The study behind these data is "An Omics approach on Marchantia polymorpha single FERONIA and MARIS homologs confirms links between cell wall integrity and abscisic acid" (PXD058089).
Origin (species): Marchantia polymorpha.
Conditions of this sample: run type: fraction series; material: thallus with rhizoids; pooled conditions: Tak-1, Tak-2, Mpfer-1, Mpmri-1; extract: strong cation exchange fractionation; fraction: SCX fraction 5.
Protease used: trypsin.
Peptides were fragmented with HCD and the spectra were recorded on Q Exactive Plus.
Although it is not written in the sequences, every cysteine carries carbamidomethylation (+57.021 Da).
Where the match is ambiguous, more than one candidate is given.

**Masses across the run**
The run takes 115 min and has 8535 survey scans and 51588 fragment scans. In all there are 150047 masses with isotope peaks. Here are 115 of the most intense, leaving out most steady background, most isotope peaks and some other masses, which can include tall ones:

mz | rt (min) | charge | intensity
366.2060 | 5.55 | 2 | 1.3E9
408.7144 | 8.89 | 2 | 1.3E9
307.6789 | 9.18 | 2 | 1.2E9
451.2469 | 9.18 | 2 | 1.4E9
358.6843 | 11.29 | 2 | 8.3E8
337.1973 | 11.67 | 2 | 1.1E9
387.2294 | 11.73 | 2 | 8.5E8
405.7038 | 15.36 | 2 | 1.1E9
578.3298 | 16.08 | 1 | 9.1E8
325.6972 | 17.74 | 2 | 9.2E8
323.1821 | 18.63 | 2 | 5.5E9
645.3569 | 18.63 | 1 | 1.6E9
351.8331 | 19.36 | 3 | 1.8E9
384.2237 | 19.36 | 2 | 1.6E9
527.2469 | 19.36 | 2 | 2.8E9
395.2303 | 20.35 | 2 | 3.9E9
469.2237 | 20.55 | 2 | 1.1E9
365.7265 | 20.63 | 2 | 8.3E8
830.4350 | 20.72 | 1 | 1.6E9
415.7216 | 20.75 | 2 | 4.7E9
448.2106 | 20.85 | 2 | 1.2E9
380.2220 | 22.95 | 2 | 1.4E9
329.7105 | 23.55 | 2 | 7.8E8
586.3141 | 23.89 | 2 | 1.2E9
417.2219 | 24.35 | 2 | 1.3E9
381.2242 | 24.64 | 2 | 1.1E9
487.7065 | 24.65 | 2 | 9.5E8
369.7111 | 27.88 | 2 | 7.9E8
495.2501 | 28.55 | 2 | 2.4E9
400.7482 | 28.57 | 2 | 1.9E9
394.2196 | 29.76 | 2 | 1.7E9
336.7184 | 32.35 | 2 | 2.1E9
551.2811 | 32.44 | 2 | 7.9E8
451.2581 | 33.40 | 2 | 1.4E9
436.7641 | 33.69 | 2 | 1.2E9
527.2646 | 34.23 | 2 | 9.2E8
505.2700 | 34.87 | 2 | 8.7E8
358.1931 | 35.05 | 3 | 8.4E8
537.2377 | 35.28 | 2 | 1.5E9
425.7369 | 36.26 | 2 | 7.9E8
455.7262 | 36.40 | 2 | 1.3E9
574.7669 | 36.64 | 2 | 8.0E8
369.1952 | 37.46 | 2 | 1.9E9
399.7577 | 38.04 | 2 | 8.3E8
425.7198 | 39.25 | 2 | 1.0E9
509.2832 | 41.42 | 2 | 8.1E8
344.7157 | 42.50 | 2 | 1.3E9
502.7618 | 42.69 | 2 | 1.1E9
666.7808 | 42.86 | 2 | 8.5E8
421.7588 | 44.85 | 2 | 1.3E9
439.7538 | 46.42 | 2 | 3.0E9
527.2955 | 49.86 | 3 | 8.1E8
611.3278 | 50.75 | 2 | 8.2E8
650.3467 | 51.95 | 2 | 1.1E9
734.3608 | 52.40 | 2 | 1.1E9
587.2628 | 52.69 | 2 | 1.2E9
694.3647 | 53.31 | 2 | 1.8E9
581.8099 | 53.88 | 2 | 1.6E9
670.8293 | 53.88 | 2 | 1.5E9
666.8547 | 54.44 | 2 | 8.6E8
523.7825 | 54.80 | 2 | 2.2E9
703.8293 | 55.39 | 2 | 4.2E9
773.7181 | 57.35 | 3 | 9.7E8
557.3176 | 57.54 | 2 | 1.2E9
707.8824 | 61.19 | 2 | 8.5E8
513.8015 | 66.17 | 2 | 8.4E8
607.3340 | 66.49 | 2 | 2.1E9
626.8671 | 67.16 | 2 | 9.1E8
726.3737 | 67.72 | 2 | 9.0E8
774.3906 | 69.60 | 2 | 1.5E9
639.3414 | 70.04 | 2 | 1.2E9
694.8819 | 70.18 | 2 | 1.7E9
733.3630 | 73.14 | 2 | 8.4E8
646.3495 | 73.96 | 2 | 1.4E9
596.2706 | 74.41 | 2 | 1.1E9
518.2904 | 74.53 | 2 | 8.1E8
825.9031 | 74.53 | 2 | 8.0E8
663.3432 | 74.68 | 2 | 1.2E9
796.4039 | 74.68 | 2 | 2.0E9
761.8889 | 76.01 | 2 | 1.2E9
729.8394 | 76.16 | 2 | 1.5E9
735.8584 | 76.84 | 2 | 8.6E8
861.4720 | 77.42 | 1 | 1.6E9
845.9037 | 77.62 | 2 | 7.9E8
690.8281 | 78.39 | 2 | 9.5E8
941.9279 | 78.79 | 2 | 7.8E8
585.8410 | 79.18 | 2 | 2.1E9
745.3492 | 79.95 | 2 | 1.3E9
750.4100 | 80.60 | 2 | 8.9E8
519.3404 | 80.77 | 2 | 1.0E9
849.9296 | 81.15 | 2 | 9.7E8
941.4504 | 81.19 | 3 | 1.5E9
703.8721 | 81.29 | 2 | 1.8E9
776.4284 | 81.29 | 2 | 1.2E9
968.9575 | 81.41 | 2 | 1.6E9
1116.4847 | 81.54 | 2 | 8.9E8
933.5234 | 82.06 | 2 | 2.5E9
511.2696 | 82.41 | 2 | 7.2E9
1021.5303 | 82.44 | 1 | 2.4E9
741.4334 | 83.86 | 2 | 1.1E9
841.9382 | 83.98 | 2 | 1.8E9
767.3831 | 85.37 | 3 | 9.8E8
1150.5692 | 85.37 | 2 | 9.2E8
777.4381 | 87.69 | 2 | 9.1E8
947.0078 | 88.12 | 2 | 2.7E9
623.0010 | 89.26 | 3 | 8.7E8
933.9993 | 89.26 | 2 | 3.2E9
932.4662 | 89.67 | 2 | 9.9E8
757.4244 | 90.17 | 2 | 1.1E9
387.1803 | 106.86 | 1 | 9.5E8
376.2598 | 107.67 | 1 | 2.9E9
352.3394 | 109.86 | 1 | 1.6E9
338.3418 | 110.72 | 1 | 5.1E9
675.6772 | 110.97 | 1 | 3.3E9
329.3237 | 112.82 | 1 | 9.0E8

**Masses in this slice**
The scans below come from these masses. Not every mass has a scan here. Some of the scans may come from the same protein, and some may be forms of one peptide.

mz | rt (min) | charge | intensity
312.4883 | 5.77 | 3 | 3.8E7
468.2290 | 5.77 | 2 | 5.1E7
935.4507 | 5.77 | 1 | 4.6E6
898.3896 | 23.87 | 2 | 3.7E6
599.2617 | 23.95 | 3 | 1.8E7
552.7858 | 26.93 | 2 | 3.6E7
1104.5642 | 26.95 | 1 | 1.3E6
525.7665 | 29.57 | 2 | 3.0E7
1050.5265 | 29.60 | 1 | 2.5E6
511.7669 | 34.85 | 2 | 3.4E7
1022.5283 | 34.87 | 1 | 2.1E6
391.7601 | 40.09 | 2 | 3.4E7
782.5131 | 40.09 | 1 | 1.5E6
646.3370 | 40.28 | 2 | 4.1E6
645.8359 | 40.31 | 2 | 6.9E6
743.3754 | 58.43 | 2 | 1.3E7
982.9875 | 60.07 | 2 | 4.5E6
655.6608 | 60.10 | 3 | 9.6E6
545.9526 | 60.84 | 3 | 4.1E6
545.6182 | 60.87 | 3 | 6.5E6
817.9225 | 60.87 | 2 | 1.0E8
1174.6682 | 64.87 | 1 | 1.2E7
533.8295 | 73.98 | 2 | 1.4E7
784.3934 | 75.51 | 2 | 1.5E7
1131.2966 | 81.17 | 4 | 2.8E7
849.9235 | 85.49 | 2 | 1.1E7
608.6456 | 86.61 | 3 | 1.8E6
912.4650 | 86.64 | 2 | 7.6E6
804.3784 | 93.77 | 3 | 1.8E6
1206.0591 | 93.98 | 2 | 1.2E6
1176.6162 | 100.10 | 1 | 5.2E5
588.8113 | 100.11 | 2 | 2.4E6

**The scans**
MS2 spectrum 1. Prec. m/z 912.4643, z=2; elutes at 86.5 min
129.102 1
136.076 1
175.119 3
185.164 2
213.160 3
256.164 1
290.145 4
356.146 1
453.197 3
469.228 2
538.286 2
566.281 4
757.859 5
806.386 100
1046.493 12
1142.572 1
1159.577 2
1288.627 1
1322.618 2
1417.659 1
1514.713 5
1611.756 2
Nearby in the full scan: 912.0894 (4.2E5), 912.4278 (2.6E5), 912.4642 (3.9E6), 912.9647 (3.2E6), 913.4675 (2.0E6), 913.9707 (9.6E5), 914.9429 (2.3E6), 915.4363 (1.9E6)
What each peak is:
y14++	806.39
y9+	1046.49
y13+	1514.71
y13++	757.86
int. PPEEL	566.28
y2+	290.15
int. PPEE	453.20
y1+	175.12
b2+	213.16
a2+	185.16
y10+	1159.58
y14+	1611.76
int. PEEL	469.23
y11+	1288.63
int. PEE	356.15
y12+	1417.66
ID: VLPPEELPLCALSDDR
Posterior probability: 99%
From: K Homology domain-containing protein (AXG93_392s1400, A0A176WRQ4)

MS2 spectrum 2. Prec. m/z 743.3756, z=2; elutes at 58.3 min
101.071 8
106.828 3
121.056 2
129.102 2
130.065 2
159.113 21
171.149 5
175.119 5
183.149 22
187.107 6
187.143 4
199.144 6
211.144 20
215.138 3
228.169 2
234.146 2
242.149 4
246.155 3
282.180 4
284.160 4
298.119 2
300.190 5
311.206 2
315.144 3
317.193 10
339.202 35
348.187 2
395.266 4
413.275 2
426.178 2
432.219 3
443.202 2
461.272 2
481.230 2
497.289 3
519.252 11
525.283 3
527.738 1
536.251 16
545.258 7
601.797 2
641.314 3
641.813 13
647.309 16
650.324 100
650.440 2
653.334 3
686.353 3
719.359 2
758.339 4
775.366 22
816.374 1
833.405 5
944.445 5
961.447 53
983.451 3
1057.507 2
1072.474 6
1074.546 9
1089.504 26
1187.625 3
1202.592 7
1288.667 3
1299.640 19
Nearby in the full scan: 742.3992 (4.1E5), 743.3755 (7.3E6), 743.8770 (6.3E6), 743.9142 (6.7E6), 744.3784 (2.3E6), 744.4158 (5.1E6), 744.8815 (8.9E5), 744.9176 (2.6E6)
What each peak is:
y11++	650.32
y8+	961.45
int. PLQ	339.20
y9+	1089.50
int. PL-CO	183.15
y7+	775.37
a2+	159.11
int. PL	211.14
y11+	1299.64
y6+	647.31
y9-H2O++	536.25
y11-NH3++	641.81
y5+	519.25
y3+	317.19
Q immonium	101.07
y10+	1202.59
y9++	545.26
y9-NH3+	1072.47
b2+	187.11
y1+	175.12
y7-NH3+	758.34
int. LQ	242.15
b3+	284.16
int. PLQW	525.28
y11-H2O++	641.31
y4+	432.22
int. QW	315.14
y2+	246.16
y10++	601.80
y8++	481.23
int. QWQ	443.20
ID: SVPLQWQQSDAAR
Posterior probability: 99%
From: Uncharacterized protein (AXG93_1962s1670, A0A176WDP0)

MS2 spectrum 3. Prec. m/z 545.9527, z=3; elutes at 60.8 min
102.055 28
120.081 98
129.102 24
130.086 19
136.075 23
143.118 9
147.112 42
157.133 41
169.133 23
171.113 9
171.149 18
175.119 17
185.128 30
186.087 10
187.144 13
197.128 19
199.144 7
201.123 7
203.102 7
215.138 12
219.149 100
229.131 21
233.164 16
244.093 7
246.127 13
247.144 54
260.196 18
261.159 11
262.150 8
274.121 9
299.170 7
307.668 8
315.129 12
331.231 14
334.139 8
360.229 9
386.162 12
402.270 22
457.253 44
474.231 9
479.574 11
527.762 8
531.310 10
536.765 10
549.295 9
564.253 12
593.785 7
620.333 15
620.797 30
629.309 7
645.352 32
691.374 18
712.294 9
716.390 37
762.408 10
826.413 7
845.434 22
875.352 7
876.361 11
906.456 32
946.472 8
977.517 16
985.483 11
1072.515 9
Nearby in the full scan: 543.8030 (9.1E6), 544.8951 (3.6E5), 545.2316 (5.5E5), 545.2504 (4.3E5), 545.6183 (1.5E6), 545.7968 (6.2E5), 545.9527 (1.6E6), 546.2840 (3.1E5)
What each peak is:
a2+	219.15
F immonium	120.08
b2+	247.14
y1+	147.11
int. LA-CO	157.13
y7+	716.39
y6+	645.35
int. LA	185.13
E immonium	102.06
y1-H2O+	129.10
y4+	402.27
y8+	845.43
b2-H2O+	229.13
y1-NH3+	130.09
y2+	260.20
int. FL-CO	233.16
y3+	331.23
int. EAN	315.13
int. FL	261.16
y10-H2O+	985.48
y11-H2O++	536.77
int. AN	186.09
y5+	531.31
y11-H2O+	1072.52
b3+	360.23
y9+	946.47
int. NE	244.09
int. LAN	299.17
y12-H2O++	593.79
y13-H2O++	629.31
ID: VFLANSGTEANEAAIK as its M+1 isotope
Posterior probability: 99%
From: Uncharacterized protein (AXG93_1962s1670, A0A176WDP0)

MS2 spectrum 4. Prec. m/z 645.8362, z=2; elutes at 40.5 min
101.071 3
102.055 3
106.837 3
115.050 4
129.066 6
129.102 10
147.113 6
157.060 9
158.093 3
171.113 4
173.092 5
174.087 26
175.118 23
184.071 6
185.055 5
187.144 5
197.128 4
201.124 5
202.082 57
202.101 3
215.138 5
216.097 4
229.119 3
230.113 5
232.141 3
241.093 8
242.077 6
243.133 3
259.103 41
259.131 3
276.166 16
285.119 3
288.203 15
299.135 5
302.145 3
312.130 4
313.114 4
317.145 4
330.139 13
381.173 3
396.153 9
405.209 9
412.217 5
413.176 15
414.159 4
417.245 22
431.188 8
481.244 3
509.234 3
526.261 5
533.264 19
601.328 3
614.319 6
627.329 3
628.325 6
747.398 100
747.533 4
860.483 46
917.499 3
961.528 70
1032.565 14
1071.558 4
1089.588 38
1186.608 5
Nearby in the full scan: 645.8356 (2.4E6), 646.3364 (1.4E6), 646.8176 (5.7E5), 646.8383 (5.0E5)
What each peak is:
y6+	747.40
y8+	961.53
b2+	202.08
y7+	860.48
b3+	259.10
y10+	1089.59
a2+	174.09
y1+	175.12
y4+	533.26
y2+	276.17
b5-H2O+	413.18
y9+	1032.57
b4+	330.14
y3+	405.21
b3-H2O+	241.09
b5+	431.19
b3-NH3+	242.08
b2-H2O+	184.07
int. GA	129.07
int. TI	215.14
int. GAT	230.11
int. AT	173.09
b6-H2O+	526.26
int. TI-CO	187.14
b2-NH3+	185.06
int. SGA	216.10
b4-NH3+	313.11
b5-NH3+	414.16
int. TI-H2O	197.13
int. SGAT	317.15
b4-H2O+	312.13
Q immonium	101.07
a4+	302.15
E immonium	102.06
y1-NH3+	158.09
ID: NSGATITIQETR
Posterior probability: 99%
From: K Homology domain-containing protein (AXG93_392s1400, A0A176WRQ4)

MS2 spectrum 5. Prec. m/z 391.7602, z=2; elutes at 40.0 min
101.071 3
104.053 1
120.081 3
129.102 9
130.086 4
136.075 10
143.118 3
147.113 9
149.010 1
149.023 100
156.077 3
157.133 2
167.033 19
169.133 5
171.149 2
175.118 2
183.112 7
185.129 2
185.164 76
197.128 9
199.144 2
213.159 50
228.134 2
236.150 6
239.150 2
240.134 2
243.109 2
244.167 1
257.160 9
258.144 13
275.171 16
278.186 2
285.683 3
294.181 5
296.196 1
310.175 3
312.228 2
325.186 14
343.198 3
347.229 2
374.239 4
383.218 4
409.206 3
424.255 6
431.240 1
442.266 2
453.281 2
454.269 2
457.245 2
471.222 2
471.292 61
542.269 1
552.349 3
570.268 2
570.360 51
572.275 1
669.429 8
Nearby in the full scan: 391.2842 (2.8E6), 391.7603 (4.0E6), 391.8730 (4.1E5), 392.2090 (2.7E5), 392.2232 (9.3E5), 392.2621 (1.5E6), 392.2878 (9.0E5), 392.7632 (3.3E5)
What each peak is:
a2+	185.16
y4+	471.29
y5+	570.36
b2+	213.16
y2+	275.17
int. PVQ	325.19
y2-NH3+	258.14
y1-H2O+	129.10
int. VP	197.13
y2-H2O+	257.16
y1+	147.11
y6+	669.43
int. VPVQ	424.26
y4++	236.15
int. VP-CO	169.13
y3+	374.24
y1-NH3+	130.09
y5++	285.68
Q immonium	101.07
int. VV-CO	171.15
b3+	312.23
y4-H2O+	453.28
int. VQ	228.13
y4-NH3+	454.27
int. VV	199.14
int. VVP	296.20
ID: LVVPVQK
Posterior probability: 99%
From: K Homology domain-containing protein (AXG93_392s1400, A0A176WRQ4)

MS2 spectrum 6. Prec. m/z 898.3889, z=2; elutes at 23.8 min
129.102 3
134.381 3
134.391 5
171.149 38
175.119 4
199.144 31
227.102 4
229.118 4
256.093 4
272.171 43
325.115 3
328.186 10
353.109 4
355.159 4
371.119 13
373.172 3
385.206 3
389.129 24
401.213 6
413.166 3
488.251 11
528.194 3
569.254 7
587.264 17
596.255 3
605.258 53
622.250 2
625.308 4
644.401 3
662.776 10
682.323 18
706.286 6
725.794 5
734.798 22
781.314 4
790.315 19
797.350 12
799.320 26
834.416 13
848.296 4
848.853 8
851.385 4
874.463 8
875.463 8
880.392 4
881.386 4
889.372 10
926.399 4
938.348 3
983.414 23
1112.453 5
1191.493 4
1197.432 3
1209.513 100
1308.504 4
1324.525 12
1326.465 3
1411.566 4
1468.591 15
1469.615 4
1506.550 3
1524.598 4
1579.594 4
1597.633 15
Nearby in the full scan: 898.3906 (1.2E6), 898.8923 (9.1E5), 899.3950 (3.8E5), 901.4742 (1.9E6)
What each peak is:
y11+	1209.51
y11++	605.26
y2+	272.17
a2+	171.15
b2+	199.14
y15++	799.32
int. EGSD	389.13
y9+	983.41
y14++	734.80
y15-H2O++	790.32
y6+	682.32
b6+	587.26
y14+	1468.59
y15+	1597.63
y12+	1324.53
y7+	797.35
y4+	488.25
y12++	662.78
parent-H2O++	889.37
b3+	328.19
y16++	848.85
b6-H2O+	569.25
y13++	706.29
y3+	401.21
y10+	1112.45
y14-H2O++	725.79
y5+	625.31
y1+	175.12
y8+	926.40
b15+	1524.60
int. VE	229.12
int. PE	227.10
y13+	1411.57
y11-H2O+	1191.49
b4+	385.21
int. VEGS	373.17
y11-H2O++	596.26
int. PEGED	528.19
int. PEGE	413.17
ID: VVEGSDPEGEDGHSEPR
Posterior probability: 99%
From: K Homology domain-containing protein (AXG93_392s1400, A0A176WRQ4)

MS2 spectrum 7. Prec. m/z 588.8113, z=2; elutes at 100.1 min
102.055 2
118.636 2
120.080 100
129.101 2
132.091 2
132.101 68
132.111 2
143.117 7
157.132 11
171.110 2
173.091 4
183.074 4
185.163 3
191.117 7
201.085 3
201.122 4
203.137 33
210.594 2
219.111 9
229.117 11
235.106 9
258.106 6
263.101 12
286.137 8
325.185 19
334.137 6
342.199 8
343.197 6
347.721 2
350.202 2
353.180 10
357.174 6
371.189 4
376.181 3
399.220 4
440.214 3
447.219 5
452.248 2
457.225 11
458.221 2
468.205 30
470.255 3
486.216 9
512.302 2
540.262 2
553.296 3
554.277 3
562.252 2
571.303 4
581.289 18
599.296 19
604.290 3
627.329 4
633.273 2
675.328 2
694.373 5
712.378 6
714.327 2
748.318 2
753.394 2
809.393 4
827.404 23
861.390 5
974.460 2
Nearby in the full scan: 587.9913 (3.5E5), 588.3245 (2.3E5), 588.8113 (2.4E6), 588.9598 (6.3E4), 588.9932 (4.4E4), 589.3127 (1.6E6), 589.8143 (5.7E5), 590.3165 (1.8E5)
What each peak is:
F immonium	120.08
y1+	132.10
y2+	203.14
b5-H2O+	468.21
b8+	827.40
b6+	599.30
b6-H2O+	581.29
int. DF	263.10
int. ID	229.12
int. DLLD	457.23
b4-H2O+	353.18
int. FA	219.11
b5+	486.22
int. DF-CO	235.11
int. IDL	342.20
int. GID	286.14
int. GI-CO	143.12
int. FA-CO	191.12
int. DFA	334.14
int. AGID	357.17
a4+	343.20
b7+	712.38
b3+	258.11
b7-H2O+	694.37
y4-H2O+	447.22
int. ID-CO	201.12
b8-H2O+	809.39
a2+	173.09
b4+	371.19
int. GIDL	399.22
a6+	571.30
b2-H2O+	183.07
int. LDF	376.18
b2+	201.09
y3+	350.20
b9+	974.46
a5+	458.22
int. GI	171.11
a1+	102.06
ID: EAGIDLLDFAI
Posterior probability: 99%
From: Large ribosomal subunit protein bL28c (AXG93_2651s1160, A0A176WLG6)

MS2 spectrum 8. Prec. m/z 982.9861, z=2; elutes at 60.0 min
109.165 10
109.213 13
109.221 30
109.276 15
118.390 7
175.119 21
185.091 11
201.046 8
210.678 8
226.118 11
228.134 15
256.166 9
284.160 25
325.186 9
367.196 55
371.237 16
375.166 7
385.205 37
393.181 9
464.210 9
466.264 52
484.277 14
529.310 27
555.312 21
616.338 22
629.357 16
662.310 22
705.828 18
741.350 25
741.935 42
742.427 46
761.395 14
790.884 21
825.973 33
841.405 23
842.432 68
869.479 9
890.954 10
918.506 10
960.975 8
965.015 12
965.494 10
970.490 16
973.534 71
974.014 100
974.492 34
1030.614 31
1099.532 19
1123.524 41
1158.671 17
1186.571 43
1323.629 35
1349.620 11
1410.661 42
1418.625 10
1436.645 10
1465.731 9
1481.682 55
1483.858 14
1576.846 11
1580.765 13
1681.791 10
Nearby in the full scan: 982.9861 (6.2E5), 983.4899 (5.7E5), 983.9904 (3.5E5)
What each peak is:
y8+	842.43
y14+	1481.68
b4-H2O+	367.20
b5-H2O+	466.26
y11+	1186.57
y13+	1410.66
b11+	1123.52
b4+	385.21
y12+	1323.63
parent-NH3++	974.49
y5+	529.31
b3+	284.16
y14++	741.35
y16++	841.41
y6+	616.34
y12++	662.31
y1+	175.12
b6+	555.31
y15++	790.88
y10+	1099.53
y13++	705.83
y9+	970.49
b8-H2O+	761.40
b5+	484.28
y15+	1580.77
b2+	185.09
b13+	1349.62
int. QP	226.12
y16+	1681.79
b14-H2O+	1418.63
b14+	1436.65
y17++	890.95
a3+	256.17
ID: [Acetyl]-AAVTVASHSEQPESPGLSR
Posterior probability: 99%
From: K Homology domain-containing protein (AXG93_392s1400, A0A176WRQ4)

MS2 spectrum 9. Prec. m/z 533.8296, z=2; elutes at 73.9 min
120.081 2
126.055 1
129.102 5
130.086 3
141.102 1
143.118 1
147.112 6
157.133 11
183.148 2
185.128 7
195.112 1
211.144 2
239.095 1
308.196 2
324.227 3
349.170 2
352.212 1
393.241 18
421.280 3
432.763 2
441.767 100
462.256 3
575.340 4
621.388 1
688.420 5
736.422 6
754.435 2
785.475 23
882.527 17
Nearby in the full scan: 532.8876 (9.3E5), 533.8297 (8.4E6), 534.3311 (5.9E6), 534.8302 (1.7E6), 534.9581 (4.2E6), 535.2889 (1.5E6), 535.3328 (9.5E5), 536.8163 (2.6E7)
What each peak is:
y8++	441.77
y7+	785.48
y7++	393.24
y8+	882.53
a2+	157.13
b2+	185.13
y1+	147.11
y6+	688.42
y1-H2O+	129.10
y5+	575.34
y4+	462.26
int. PPLI	421.28
y1-NH3+	130.09
int. PLI	324.23
y3+	349.17
int. PL	211.14
int. PL-CO	183.15
y8-H2O++	432.76
int. PPL	308.20
int. PP	195.11
ID: LAPPLIISDK
Posterior probability: 99%
From: Uncharacterized protein (AXG93_1962s1670, A0A176WDP0)

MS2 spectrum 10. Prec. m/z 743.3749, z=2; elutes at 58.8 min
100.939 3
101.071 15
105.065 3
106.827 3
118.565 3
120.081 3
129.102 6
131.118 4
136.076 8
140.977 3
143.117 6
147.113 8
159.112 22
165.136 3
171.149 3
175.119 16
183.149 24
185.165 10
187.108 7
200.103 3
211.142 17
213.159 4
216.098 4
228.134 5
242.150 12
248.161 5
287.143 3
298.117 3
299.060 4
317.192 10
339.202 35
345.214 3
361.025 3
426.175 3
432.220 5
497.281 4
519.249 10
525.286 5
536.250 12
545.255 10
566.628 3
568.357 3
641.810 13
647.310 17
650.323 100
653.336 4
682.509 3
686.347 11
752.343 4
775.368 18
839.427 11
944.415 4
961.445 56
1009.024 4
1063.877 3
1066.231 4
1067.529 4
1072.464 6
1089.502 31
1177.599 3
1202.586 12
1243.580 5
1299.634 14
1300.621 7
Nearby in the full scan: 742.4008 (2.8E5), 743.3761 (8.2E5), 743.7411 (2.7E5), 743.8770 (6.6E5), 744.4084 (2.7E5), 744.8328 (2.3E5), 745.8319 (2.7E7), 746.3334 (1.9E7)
The same precursor as scan 2. The peaks in common include scan 2's y6+, y7+, y8+, y9+, y9++, y10+, y11+ and y11++.
What each peak is:
y11++	650.32
y8+	961.45
int. PLQ	339.20
y9+	1089.50
int. PL-CO	183.15
a2+	159.11
y7+	775.37
int. PL	211.14
y6+	647.31
y1+	175.12
Q immonium	101.07
y11+	1299.63
y11-NH3++	641.81
y9-H2O++	536.25
y10+	1202.59
int. LQ	242.15
y3+	317.19
y5+	519.25
y9++	545.26
b2+	187.11
y4+	432.22
int. QS	216.10
int. PLQWQ	653.34
y8-NH3+	944.42
ID: SVPLQWQQSDAAR
Posterior probability: 99%
From: Uncharacterized protein (AXG93_1962s1670, A0A176WDP0)

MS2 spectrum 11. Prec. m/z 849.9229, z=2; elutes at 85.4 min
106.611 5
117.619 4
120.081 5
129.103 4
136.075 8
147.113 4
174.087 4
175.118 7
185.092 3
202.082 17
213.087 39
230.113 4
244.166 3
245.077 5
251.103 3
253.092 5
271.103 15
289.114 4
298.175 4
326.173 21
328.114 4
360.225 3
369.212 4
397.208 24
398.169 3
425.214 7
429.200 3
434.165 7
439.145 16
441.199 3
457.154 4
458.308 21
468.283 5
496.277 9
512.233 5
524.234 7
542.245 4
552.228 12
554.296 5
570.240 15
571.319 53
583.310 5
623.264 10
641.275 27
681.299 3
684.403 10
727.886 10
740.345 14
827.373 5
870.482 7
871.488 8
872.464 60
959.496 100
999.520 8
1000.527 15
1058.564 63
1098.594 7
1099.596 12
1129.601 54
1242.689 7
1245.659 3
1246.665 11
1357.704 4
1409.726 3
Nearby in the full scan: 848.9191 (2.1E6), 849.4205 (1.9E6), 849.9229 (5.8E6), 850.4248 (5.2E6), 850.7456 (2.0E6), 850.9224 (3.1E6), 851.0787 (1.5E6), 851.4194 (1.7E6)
What each peak is:
y9+	959.50
y10+	1058.56
y8+	872.46
y11+	1129.60
int. DP	213.09
b6+	641.28
int. PDLA	397.21
y4+	458.31
int. PDL	326.17
b4-H2O+	439.15
b5+	570.24
b7+	740.35
b5-H2O+	552.23
y14++	727.89
b6-H2O+	623.26
int. PDLAV	496.28
y1+	175.12
y12+	1242.69
b2+	245.08
b8+	827.37
int. PDLAVS	583.31
int. DPD	328.11
b4+	457.15
y13+	1357.70
a5+	542.25
int. DPDL	441.20
int. SP	185.09
ID: EDPDLAVSPAMDGLLR
Posterior probability: 99%
From: K Homology domain-containing protein (AXG93_392s1400, A0A176WRQ4)

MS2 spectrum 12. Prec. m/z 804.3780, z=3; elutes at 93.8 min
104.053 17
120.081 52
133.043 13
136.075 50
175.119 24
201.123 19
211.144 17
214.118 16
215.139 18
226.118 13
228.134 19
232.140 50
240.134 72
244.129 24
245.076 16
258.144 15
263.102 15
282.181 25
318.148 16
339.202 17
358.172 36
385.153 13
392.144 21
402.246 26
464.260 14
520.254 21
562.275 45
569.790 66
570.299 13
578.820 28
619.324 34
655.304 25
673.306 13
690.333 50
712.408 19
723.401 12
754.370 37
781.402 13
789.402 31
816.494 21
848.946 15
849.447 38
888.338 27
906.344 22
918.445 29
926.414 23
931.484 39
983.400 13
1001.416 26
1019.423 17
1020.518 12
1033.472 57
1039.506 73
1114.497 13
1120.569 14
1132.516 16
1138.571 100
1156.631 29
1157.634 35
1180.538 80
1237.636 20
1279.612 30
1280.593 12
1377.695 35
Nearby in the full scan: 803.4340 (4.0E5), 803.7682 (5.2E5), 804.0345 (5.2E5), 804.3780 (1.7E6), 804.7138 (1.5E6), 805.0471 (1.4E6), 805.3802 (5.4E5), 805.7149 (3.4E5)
What each peak is:
y10+	1180.54
y9+	1033.47
F immonium	120.08
y6+	690.33
y2+	232.14
y5+	562.28
y7+	789.40
y11+	1279.61
y8+	918.45
b8-H2O+	888.34
y4+	402.25
b9-H2O+	1001.42
y1+	175.12
b8+	906.34
int. FDE	392.14
int. GLG	228.13
a2+	215.14
b10+	1132.52
y6-NH3+	673.31
b3-H2O+	385.15
C(cam) immonium	133.04
b10-H2O+	1114.50
ID: ELCDETGTILVFDEVQCGLGR
Posterior probability: 99%
From: Uncharacterized protein (AXG93_1962s1670, A0A176WDP0)
Probably mixed in: GLM[Oxidation]PLAIPLSENPQDGSVTALLR (3+, m/z 803.44): b3+ 318.15, b7+ 712.41, y8+ 816.49, y11+ 1156.63

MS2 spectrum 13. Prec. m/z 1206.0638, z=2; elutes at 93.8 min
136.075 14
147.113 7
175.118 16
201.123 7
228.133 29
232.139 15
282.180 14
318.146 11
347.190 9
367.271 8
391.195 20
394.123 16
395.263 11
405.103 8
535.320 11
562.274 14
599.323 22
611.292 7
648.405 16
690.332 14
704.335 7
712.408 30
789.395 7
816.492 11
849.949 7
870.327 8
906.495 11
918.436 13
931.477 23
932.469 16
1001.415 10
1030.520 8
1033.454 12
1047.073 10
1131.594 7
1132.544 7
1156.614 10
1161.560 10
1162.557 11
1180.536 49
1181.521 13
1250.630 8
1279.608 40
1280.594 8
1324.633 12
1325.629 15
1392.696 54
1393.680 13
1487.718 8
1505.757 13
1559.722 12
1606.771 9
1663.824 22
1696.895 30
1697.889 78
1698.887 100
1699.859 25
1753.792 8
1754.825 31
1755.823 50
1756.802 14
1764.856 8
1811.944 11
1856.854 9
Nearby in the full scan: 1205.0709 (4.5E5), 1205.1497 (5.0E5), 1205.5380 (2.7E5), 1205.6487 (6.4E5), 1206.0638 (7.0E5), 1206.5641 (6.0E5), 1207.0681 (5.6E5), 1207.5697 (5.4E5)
Same neutral mass as scan 12, at another charge and at about the same time. Shared peaks include scan 12's y2+, y5+, y6+, y7+, y8+, y9+, y10+ and y11+.
What each peak is:
y12+	1392.70
y10+	1180.54
y11+	1279.61
int. GLG	228.13
y15+	1663.82
y1+	175.12
y2+	232.14
y6+	690.33
y5+	562.27
y13+	1505.76
y8+	918.44
y9+	1033.45
b9-H2O+	1001.42
y16+	1764.86
int. CDE	405.10
y20-H2O++	1132.54
y7+	789.40
ID: ELCDETGTILVFDEVQCGLGR
Posterior probability: 99%
From: Uncharacterized protein (AXG93_1962s1670, A0A176WDP0)

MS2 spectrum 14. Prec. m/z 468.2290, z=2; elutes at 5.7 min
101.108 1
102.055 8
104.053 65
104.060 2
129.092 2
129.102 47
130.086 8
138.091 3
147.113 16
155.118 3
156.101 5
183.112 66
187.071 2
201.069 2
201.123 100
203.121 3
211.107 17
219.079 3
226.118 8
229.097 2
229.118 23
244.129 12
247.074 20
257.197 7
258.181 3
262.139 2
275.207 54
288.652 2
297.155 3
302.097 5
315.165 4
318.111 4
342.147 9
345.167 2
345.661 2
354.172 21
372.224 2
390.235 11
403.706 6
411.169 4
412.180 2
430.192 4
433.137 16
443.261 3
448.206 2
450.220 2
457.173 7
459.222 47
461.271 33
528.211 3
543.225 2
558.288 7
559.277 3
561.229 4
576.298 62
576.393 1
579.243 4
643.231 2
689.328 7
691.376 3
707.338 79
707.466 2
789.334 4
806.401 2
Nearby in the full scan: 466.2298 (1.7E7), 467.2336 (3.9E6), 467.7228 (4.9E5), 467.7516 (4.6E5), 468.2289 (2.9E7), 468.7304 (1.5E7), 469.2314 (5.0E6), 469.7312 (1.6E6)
What each peak is:
a2+	201.12
y6+	707.34
M immonium	104.05
y5+	576.30
y2+	275.21
y1-H2O+	129.10
parent-H2O++	459.22
y4+	461.27
b2+	229.12
y6++	354.17
int. MD	247.07
b2-H2O+	211.11
int. MDAD	433.14
y1+	147.11
int. DK	244.13
y3+	390.24
b3-H2O+	342.15
y1-NH3+	130.09
a1+	102.06
y5-H2O+	558.29
b4-H2O+	457.17
y6-H2O+	689.33
y2-H2O+	257.20
y7++	403.71
int. DAD	302.10
int. MDA	318.11
int. ADK	315.17
int. DADK	430.19
y4-H2O+	443.26
y2-NH3+	258.18
int. MD-CO	219.08
b5-H2O+	528.21
y5-NH3+	559.28
int. DA	187.07
y6-NH3++	345.66
y7+	806.40
y6-H2O++	345.17
y3-H2O+	372.22
y5++	288.65
K immonium	101.11
ID: EVMDADKK
Posterior probability: 99%
From: Uncharacterized protein (AXG93_1962s1670, A0A176WDP0)

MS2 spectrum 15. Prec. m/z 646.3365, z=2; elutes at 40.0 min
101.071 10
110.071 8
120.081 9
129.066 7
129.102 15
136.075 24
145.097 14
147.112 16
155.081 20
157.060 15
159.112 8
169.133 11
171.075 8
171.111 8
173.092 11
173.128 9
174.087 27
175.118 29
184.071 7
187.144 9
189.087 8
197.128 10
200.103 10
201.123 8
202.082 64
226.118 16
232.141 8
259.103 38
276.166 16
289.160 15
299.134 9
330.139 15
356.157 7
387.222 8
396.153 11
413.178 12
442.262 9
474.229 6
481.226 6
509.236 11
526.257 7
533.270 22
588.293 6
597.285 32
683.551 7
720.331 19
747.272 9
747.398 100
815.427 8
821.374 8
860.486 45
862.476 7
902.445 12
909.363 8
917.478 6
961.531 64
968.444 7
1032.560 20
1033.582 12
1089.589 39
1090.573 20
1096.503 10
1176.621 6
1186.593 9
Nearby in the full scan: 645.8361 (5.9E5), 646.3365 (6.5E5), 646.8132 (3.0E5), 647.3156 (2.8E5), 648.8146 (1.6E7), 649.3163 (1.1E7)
What each peak is:
y6+	747.40
b2+	202.08
y8+	961.53
y7+	860.49
y10+	1089.59
b3+	259.10
y1+	175.12
a2+	174.09
y4+	533.27
y9+	1032.56
int. AT-H2O	155.08
y2+	276.17
b4+	330.14
int. AT-CO	145.10
b5-H2O+	413.18
int. AT	173.09
Q immonium	101.07
int. ATIT	387.22
int. GA	129.07
b6-H2O+	526.26
b2-H2O+	184.07
y11+	1176.62
ID: NSGATITIQETR as its M+1 isotope
Posterior probability: 99%
From: K Homology domain-containing protein (AXG93_392s1400, A0A176WRQ4)

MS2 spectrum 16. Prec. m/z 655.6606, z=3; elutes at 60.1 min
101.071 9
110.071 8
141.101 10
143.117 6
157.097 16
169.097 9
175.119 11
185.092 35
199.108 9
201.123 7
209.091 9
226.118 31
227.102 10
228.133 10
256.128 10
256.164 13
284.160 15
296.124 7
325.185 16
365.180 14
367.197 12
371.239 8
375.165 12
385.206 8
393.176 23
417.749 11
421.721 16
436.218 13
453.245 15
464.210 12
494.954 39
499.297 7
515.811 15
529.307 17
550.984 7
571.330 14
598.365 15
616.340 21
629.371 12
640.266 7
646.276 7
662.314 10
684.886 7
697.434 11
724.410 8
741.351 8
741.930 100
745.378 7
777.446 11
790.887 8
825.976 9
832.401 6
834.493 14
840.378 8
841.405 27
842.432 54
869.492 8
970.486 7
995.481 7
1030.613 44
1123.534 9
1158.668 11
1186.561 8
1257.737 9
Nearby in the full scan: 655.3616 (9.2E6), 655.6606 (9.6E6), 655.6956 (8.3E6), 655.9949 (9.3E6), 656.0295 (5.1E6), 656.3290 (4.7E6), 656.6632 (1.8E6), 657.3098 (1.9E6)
The same neutral mass as scan 8, at another charge and at about the same time. Recurring here: that scan's y6+, y8+, y9+, y11+, y12++, y14++, y15++ and y16++.
What each peak is:
y8+	842.43
b2+	185.09
y16++	841.41
y6+	616.34
y5+	529.31
y8++	421.72
a2+	157.10
b3+	284.16
a3+	256.16
b4-H2O+	367.20
y1+	175.12
y12++	662.31
Q immonium	101.07
b11+	1123.53
y11+	1186.56
y15++	790.89
H immonium	110.07
b4+	385.21
y14++	741.35
b10+	995.48
y9+	970.49
y7+	745.38
y16-H2O++	832.40
ID: [Acetyl]-AAVTVASHSEQPESPGLSR
Posterior probability: 99%
From: K Homology domain-containing protein (AXG93_392s1400, A0A176WRQ4)
Probably mixed in: EPSPAPQVQPVHVVQPVR (3+, m/z 655.36): b2+ 227.10, y3+ 371.24, y4+ 499.30, y5+ 598.37, y6+ 697.43, y7+ 834.49, y9+ 1030.61, y10+ 1158.67, y11+ 1257.74

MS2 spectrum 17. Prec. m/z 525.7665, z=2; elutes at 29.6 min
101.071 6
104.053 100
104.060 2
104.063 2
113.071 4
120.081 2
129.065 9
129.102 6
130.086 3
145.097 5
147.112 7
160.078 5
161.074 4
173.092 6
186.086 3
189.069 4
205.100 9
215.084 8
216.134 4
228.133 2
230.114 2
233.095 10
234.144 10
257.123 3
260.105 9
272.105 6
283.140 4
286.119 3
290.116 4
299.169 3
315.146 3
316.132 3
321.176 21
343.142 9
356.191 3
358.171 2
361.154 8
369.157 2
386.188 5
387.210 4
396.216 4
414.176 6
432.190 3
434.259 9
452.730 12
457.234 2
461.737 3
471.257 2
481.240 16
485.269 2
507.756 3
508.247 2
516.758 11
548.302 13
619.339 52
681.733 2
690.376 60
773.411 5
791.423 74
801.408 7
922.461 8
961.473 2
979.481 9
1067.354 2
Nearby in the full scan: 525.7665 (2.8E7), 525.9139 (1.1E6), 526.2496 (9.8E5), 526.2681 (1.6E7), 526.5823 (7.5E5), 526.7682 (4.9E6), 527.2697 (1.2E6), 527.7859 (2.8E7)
What each peak is:
M immonium	104.05
y8+	791.42
y7+	690.38
y6+	619.34
y3+	321.18
y10-H2O++	481.24
y5+	548.30
y9-H2O++	452.73
parent-H2O++	516.76
int. MT	233.10
y2+	234.14
y10+	979.48
b4-H2O+	343.14
int. MT-CO	205.10
y4+	434.26
b2+	129.07
b3+	260.11
b4+	361.15
y9+	922.46
int. MT-H2O	215.08
y1+	147.11
a2+	101.07
y1-H2O+	129.10
b5-H2O+	414.18
int. GMT-H2O	272.11
int. TA	173.09
y8-H2O+	773.41
int. TA-CO	145.10
int. GM-CO	161.07
y8-H2O++	387.21
y8++	396.22
int. GMT	290.12
int. GM	189.07
y2-H2O+	216.13
b5+	432.19
int. ANL	299.17
int. AAN	257.12
y1-NH3+	130.09
y9++	461.74
int. AN	186.09
int. TAAN	358.17
y10-H2O+	961.47
int. NL	228.13
ID: AGMTAANLSSK
Posterior probability: 99%
From: Uncharacterized protein (AXG93_1962s1670, A0A176WDP0)

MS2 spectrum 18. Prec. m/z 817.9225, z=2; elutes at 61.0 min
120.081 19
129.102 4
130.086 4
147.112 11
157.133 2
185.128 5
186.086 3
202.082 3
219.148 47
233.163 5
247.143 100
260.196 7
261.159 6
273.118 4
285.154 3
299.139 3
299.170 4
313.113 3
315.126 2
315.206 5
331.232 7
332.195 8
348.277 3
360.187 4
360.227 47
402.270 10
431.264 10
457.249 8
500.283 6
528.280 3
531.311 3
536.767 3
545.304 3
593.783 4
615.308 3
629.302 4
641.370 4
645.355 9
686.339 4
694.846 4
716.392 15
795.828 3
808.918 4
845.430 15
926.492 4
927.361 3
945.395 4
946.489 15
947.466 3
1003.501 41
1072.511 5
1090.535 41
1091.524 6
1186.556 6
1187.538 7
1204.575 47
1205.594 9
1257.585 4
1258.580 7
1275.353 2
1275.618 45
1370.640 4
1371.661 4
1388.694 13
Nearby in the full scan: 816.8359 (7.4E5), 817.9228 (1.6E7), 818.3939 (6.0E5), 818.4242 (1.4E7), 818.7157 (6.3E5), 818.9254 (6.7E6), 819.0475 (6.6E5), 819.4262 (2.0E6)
What each peak is:
b2+	247.14
a2+	219.15
y12+	1204.58
b3+	360.23
y13+	1275.62
y11+	1090.54
y10+	1003.50
F immonium	120.08
y7+	716.39
y9+	946.49
y8+	845.43
y14+	1388.69
y1+	147.11
b4+	431.26
y4+	402.27
y6+	645.36
int. FLA	332.20
y3+	331.23
y2+	260.20
y12-NH3+	1187.54
y13-NH3+	1258.58
int. FL	261.16
y12-H2O+	1186.56
int. LA	185.13
int. FL-CO	233.16
y11-H2O+	1072.51
int. LAN	299.17
y12-H2O++	593.78
y1-H2O+	129.10
y1-NH3+	130.09
y14-NH3+	1371.66
y14-NH3++	686.34
int. ANS	273.12
y14++	694.85
y13-H2O++	629.30
parent-H2O++	808.92
b5-NH3+	528.28
b6-NH3+	615.31
b5+	545.30
int. NS	202.08
y5+	531.31
int. AN	186.09
y11-H2O++	536.77
int. LA-CO	157.13
ID: VFLANSGTEANEAAIK
Posterior probability: 99%
From: Uncharacterized protein (AXG93_1962s1670, A0A176WDP0)

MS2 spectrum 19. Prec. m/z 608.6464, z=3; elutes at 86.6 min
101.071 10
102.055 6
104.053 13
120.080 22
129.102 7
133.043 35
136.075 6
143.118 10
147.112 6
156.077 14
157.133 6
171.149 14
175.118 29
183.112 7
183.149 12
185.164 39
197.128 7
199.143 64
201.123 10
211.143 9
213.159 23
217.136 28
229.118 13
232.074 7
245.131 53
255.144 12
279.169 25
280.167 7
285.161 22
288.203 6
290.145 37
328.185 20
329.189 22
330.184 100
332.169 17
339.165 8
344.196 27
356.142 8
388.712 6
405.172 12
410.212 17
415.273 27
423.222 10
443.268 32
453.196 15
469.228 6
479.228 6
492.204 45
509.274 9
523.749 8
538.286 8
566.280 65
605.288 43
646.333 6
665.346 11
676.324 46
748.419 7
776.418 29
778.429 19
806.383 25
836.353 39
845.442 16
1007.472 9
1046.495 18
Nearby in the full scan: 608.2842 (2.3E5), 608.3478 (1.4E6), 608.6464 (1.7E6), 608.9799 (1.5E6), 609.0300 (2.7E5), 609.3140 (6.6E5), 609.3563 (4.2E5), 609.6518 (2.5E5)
Same neutral mass as scan 1, in a different charge state and at about the same time. The peaks in common include scan 1's b2+, y1+, y2+, y9+ and y14++.
What each peak is:
int. PPEEL	566.28
y6+	676.32
y4+	492.20
y5+	605.29
a2+	185.16
y7+	836.35
y2+	290.15
C(cam) immonium	133.04
y1+	175.12
y14++	806.38
b2+	213.16
b7+	778.43
y9+	1046.50
int. PPEE	453.20
y3+	405.17
b6+	665.35
int. PEE	356.14
y9++	523.75
E immonium	102.06
int. PEEL	469.23
ID: VLPPEELPLCALSDDR
Posterior probability: 99%
From: K Homology domain-containing protein (AXG93_392s1400, A0A176WRQ4)

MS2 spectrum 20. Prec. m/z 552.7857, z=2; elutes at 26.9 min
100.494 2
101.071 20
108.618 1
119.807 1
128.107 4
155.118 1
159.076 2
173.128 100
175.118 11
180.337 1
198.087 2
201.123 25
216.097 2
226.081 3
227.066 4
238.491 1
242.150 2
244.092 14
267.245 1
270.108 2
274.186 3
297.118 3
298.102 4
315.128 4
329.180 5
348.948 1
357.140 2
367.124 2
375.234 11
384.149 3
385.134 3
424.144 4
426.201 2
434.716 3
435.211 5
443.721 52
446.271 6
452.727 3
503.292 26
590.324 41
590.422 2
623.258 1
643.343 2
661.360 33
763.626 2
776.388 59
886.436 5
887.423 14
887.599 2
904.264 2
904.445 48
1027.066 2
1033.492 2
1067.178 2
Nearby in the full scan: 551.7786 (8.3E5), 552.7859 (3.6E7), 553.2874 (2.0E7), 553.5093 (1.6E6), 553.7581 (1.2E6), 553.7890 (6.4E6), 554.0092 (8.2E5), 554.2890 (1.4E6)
What each peak is:
a2+	173.13
y8+	776.39
y9-H2O++	443.72
y9+	904.45
y6+	590.32
y7+	661.36
y5+	503.29
b2+	201.12
Q immonium	101.07
int. QD	244.09
y9-NH3+	887.42
y3+	375.23
y1+	175.12
y4+	446.27
y9-H2O+	886.44
b3+	329.18
int. QDA	315.13
y2+	274.19
y9++	452.73
int. IQ	242.15
int. ASG-H2O	198.09
b4-H2O+	426.20
int. AS	159.08
int. ASG	216.10
ID: SIQDASGATVR
Posterior probability: 99%
From: K Homology domain-containing protein (AXG93_392s1400, A0A176WRQ4)

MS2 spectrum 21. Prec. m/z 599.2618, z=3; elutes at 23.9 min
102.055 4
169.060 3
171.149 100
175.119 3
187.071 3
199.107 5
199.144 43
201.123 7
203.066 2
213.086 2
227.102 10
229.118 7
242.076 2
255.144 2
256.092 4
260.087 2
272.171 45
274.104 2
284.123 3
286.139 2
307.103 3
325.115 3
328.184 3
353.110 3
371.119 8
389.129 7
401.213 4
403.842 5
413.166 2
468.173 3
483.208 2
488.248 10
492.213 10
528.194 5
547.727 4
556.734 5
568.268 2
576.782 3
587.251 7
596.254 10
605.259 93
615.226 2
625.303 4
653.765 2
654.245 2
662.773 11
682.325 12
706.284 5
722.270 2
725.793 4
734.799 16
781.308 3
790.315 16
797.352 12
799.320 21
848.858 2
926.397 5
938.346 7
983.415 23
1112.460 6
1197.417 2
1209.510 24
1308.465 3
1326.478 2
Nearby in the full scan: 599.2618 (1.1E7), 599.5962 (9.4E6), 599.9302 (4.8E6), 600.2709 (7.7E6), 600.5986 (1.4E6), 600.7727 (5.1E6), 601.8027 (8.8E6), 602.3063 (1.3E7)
The same neutral mass as scan 6, at another charge and at about the same time. Recurring here: that scan's y10+, y11+, y11++, y12++, y13++, y14++, y15++ and y16++.
What each peak is:
a2+	171.15
y11++	605.26
y2+	272.17
b2+	199.14
y11+	1209.51
y9+	983.42
y15++	799.32
y14++	734.80
y15-H2O++	790.32
y6+	682.33
y7+	797.35
y12++	662.77
y11-H2O++	596.25
int. PE	227.10
y4+	488.25
y9++	492.21
int. VE	229.12
int. VE-CO	201.12
int. EGSD	389.13
y10+	1112.46
int. PEGED	528.19
y10++	556.73
y13++	706.28
int. PE-CO	199.11
y8+	926.40
y3+	401.21
int. EGS-H2O	256.09
E immonium	102.06
y10-H2O++	547.73
y14-H2O++	725.79
y5+	625.30
y1+	175.12
int. EG	187.07
int. EG-H2O	169.06
int. PEG	284.12
b3+	328.18
y16++	848.86
int. GSD-H2O	242.08
int. VEG	286.14
int. EGS	274.10
int. PEGE	413.17
int. DP	213.09
y9-H2O++	483.21
y2-NH3+	255.14
int. SD	203.07
y12-H2O++	653.77
int. GSD	260.09
ID: VVEGSDPEGEDGHSEPR
Posterior probability: 99%
From: K Homology domain-containing protein (AXG93_392s1400, A0A176WRQ4)

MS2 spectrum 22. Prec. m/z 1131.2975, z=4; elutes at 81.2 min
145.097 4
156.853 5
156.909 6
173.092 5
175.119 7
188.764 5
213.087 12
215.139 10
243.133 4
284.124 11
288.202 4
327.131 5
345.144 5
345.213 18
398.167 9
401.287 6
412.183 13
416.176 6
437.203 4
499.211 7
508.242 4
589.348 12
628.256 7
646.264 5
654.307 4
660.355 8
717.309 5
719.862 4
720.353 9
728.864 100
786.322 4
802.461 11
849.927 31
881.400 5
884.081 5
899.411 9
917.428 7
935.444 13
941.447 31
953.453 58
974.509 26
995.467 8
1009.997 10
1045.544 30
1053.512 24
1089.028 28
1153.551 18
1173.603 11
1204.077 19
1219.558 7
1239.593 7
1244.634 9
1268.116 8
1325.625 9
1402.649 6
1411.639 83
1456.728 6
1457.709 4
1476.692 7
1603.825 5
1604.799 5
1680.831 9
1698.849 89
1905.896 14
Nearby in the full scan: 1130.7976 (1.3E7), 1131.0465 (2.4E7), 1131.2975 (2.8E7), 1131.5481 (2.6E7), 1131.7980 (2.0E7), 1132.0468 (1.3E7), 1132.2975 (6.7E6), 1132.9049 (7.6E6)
What each peak is: no assignments
ID: no peptide assigned

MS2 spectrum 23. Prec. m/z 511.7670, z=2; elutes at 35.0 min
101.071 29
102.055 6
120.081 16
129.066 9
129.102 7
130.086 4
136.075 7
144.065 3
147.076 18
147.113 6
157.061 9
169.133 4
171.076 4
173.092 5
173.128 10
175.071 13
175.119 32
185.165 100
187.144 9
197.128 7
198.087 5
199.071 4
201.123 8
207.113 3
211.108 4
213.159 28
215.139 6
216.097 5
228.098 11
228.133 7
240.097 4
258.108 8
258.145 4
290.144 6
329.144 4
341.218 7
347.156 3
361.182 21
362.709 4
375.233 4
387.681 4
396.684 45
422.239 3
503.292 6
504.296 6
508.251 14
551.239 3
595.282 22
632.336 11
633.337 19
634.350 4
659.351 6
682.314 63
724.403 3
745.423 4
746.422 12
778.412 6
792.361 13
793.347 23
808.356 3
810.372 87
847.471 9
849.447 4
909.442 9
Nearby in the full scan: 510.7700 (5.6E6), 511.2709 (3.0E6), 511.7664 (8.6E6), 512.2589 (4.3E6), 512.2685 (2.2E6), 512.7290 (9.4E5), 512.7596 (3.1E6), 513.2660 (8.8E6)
What each peak is:
a2+	185.17
y7+	810.37
y6+	682.31
y7-H2O++	396.68
y1+	175.12
Q immonium	101.07
b2+	213.16
y7-NH3+	793.35
y5+	595.28
y3+	361.18
int. SS-CO	147.08
F immonium	120.08
y4+	508.25
y7-H2O+	792.36
int. SS	175.07
y8+	909.44
int. SS-H2O	157.06
int. VQ	228.13
b3+	341.22
y2+	290.14
int. QS-H2O	198.09
int. QS	216.10
ID: LVQSSFADR
Posterior probability: 99%
From: Uncharacterized protein (AXG93_1962s1670, A0A176WDP0)

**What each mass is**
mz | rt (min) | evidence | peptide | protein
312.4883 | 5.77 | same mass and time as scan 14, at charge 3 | EVMDADKK | Uncharacterized protein (A0A176WDP0)
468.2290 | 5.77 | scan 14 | EVMDADKK | Uncharacterized protein (A0A176WDP0)
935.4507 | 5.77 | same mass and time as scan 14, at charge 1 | EVMDADKK | Uncharacterized protein (A0A176WDP0)
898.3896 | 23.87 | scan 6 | VVEGSDPEGEDGHSEPR | K Homology domain-containing protein (A0A176WRQ4)
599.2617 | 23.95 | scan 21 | VVEGSDPEGEDGHSEPR | K Homology domain-containing protein (A0A176WRQ4)
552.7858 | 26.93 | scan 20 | SIQDASGATVR | K Homology domain-containing protein (A0A176WRQ4)
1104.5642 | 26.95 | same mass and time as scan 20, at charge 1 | SIQDASGATVR | K Homology domain-containing protein (A0A176WRQ4)
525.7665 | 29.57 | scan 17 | AGMTAANLSSK | Uncharacterized protein (A0A176WDP0)
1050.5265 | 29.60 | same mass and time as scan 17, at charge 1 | AGMTAANLSSK | Uncharacterized protein (A0A176WDP0)
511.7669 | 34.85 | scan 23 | LVQSSFADR | Uncharacterized protein (A0A176WDP0)
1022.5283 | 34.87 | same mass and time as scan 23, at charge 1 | LVQSSFADR | Uncharacterized protein (A0A176WDP0)
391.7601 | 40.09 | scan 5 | LVVPVQK | K Homology domain-containing protein (A0A176WRQ4)
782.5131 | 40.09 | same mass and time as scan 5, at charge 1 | LVVPVQK | K Homology domain-containing protein (A0A176WRQ4)
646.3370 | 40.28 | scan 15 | NSGATITIQETR as its M+1 isotope | K Homology domain-containing protein (A0A176WRQ4)
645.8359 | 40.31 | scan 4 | NSGATITIQETR | K Homology domain-containing protein (A0A176WRQ4)
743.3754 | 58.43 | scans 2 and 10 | SVPLQWQQSDAAR | Uncharacterized protein (A0A176WDP0)
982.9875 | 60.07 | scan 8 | [Acetyl]-AAVTVASHSEQPESPGLSR | K Homology domain-containing protein (A0A176WRQ4)
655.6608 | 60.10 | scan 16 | [Acetyl]-AAVTVASHSEQPESPGLSR | K Homology domain-containing protein (A0A176WRQ4)
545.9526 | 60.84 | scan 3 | VFLANSGTEANEAAIK as its M+1 isotope | Uncharacterized protein (A0A176WDP0)
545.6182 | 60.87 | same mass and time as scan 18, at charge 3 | VFLANSGTEANEAAIK | Uncharacterized protein (A0A176WDP0)
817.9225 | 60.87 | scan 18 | VFLANSGTEANEAAIK | Uncharacterized protein (A0A176WDP0)
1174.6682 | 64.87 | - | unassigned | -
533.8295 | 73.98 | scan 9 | LAPPLIISDK | Uncharacterized protein (A0A176WDP0)
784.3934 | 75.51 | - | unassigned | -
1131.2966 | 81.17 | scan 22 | unassigned | -
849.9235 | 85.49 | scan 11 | EDPDLAVSPAMDGLLR | K Homology domain-containing protein (A0A176WRQ4)
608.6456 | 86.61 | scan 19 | VLPPEELPLCALSDDR | K Homology domain-containing protein (A0A176WRQ4)
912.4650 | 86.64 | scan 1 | VLPPEELPLCALSDDR | K Homology domain-containing protein (A0A176WRQ4)
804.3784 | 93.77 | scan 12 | ELCDETGTILVFDEVQCGLGR | Uncharacterized protein (A0A176WDP0)
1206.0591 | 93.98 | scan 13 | ELCDETGTILVFDEVQCGLGR | Uncharacterized protein (A0A176WDP0)
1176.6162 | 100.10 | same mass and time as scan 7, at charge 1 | EAGIDLLDFAI | Large ribosomal subunit protein bL28c (A0A176WLG6)
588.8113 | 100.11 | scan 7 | EAGIDLLDFAI | Large ribosomal subunit protein bL28c (A0A176WLG6)

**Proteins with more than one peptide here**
- Scans 1, 4, 5, 6, 8, 11, 15, 16, 19, 20 and 21: 7 peptides of K Homology domain-containing protein (AXG93_392s1400, A0A176WRQ4). These scans cover residues 20-38, 78-84, 127-142, 147-163, 193-219 and 386-397 of its 480 residues.
- Scans 2, 3, 9, 10, 12, 13, 14, 17, 18 and 23: 7 peptides of Uncharacterized protein (AXG93_1962s1670, A0A176WDP0). These scans cover residues 50-62, 75-93, 171-195, 306-326 and 468-477 of its 495 residues.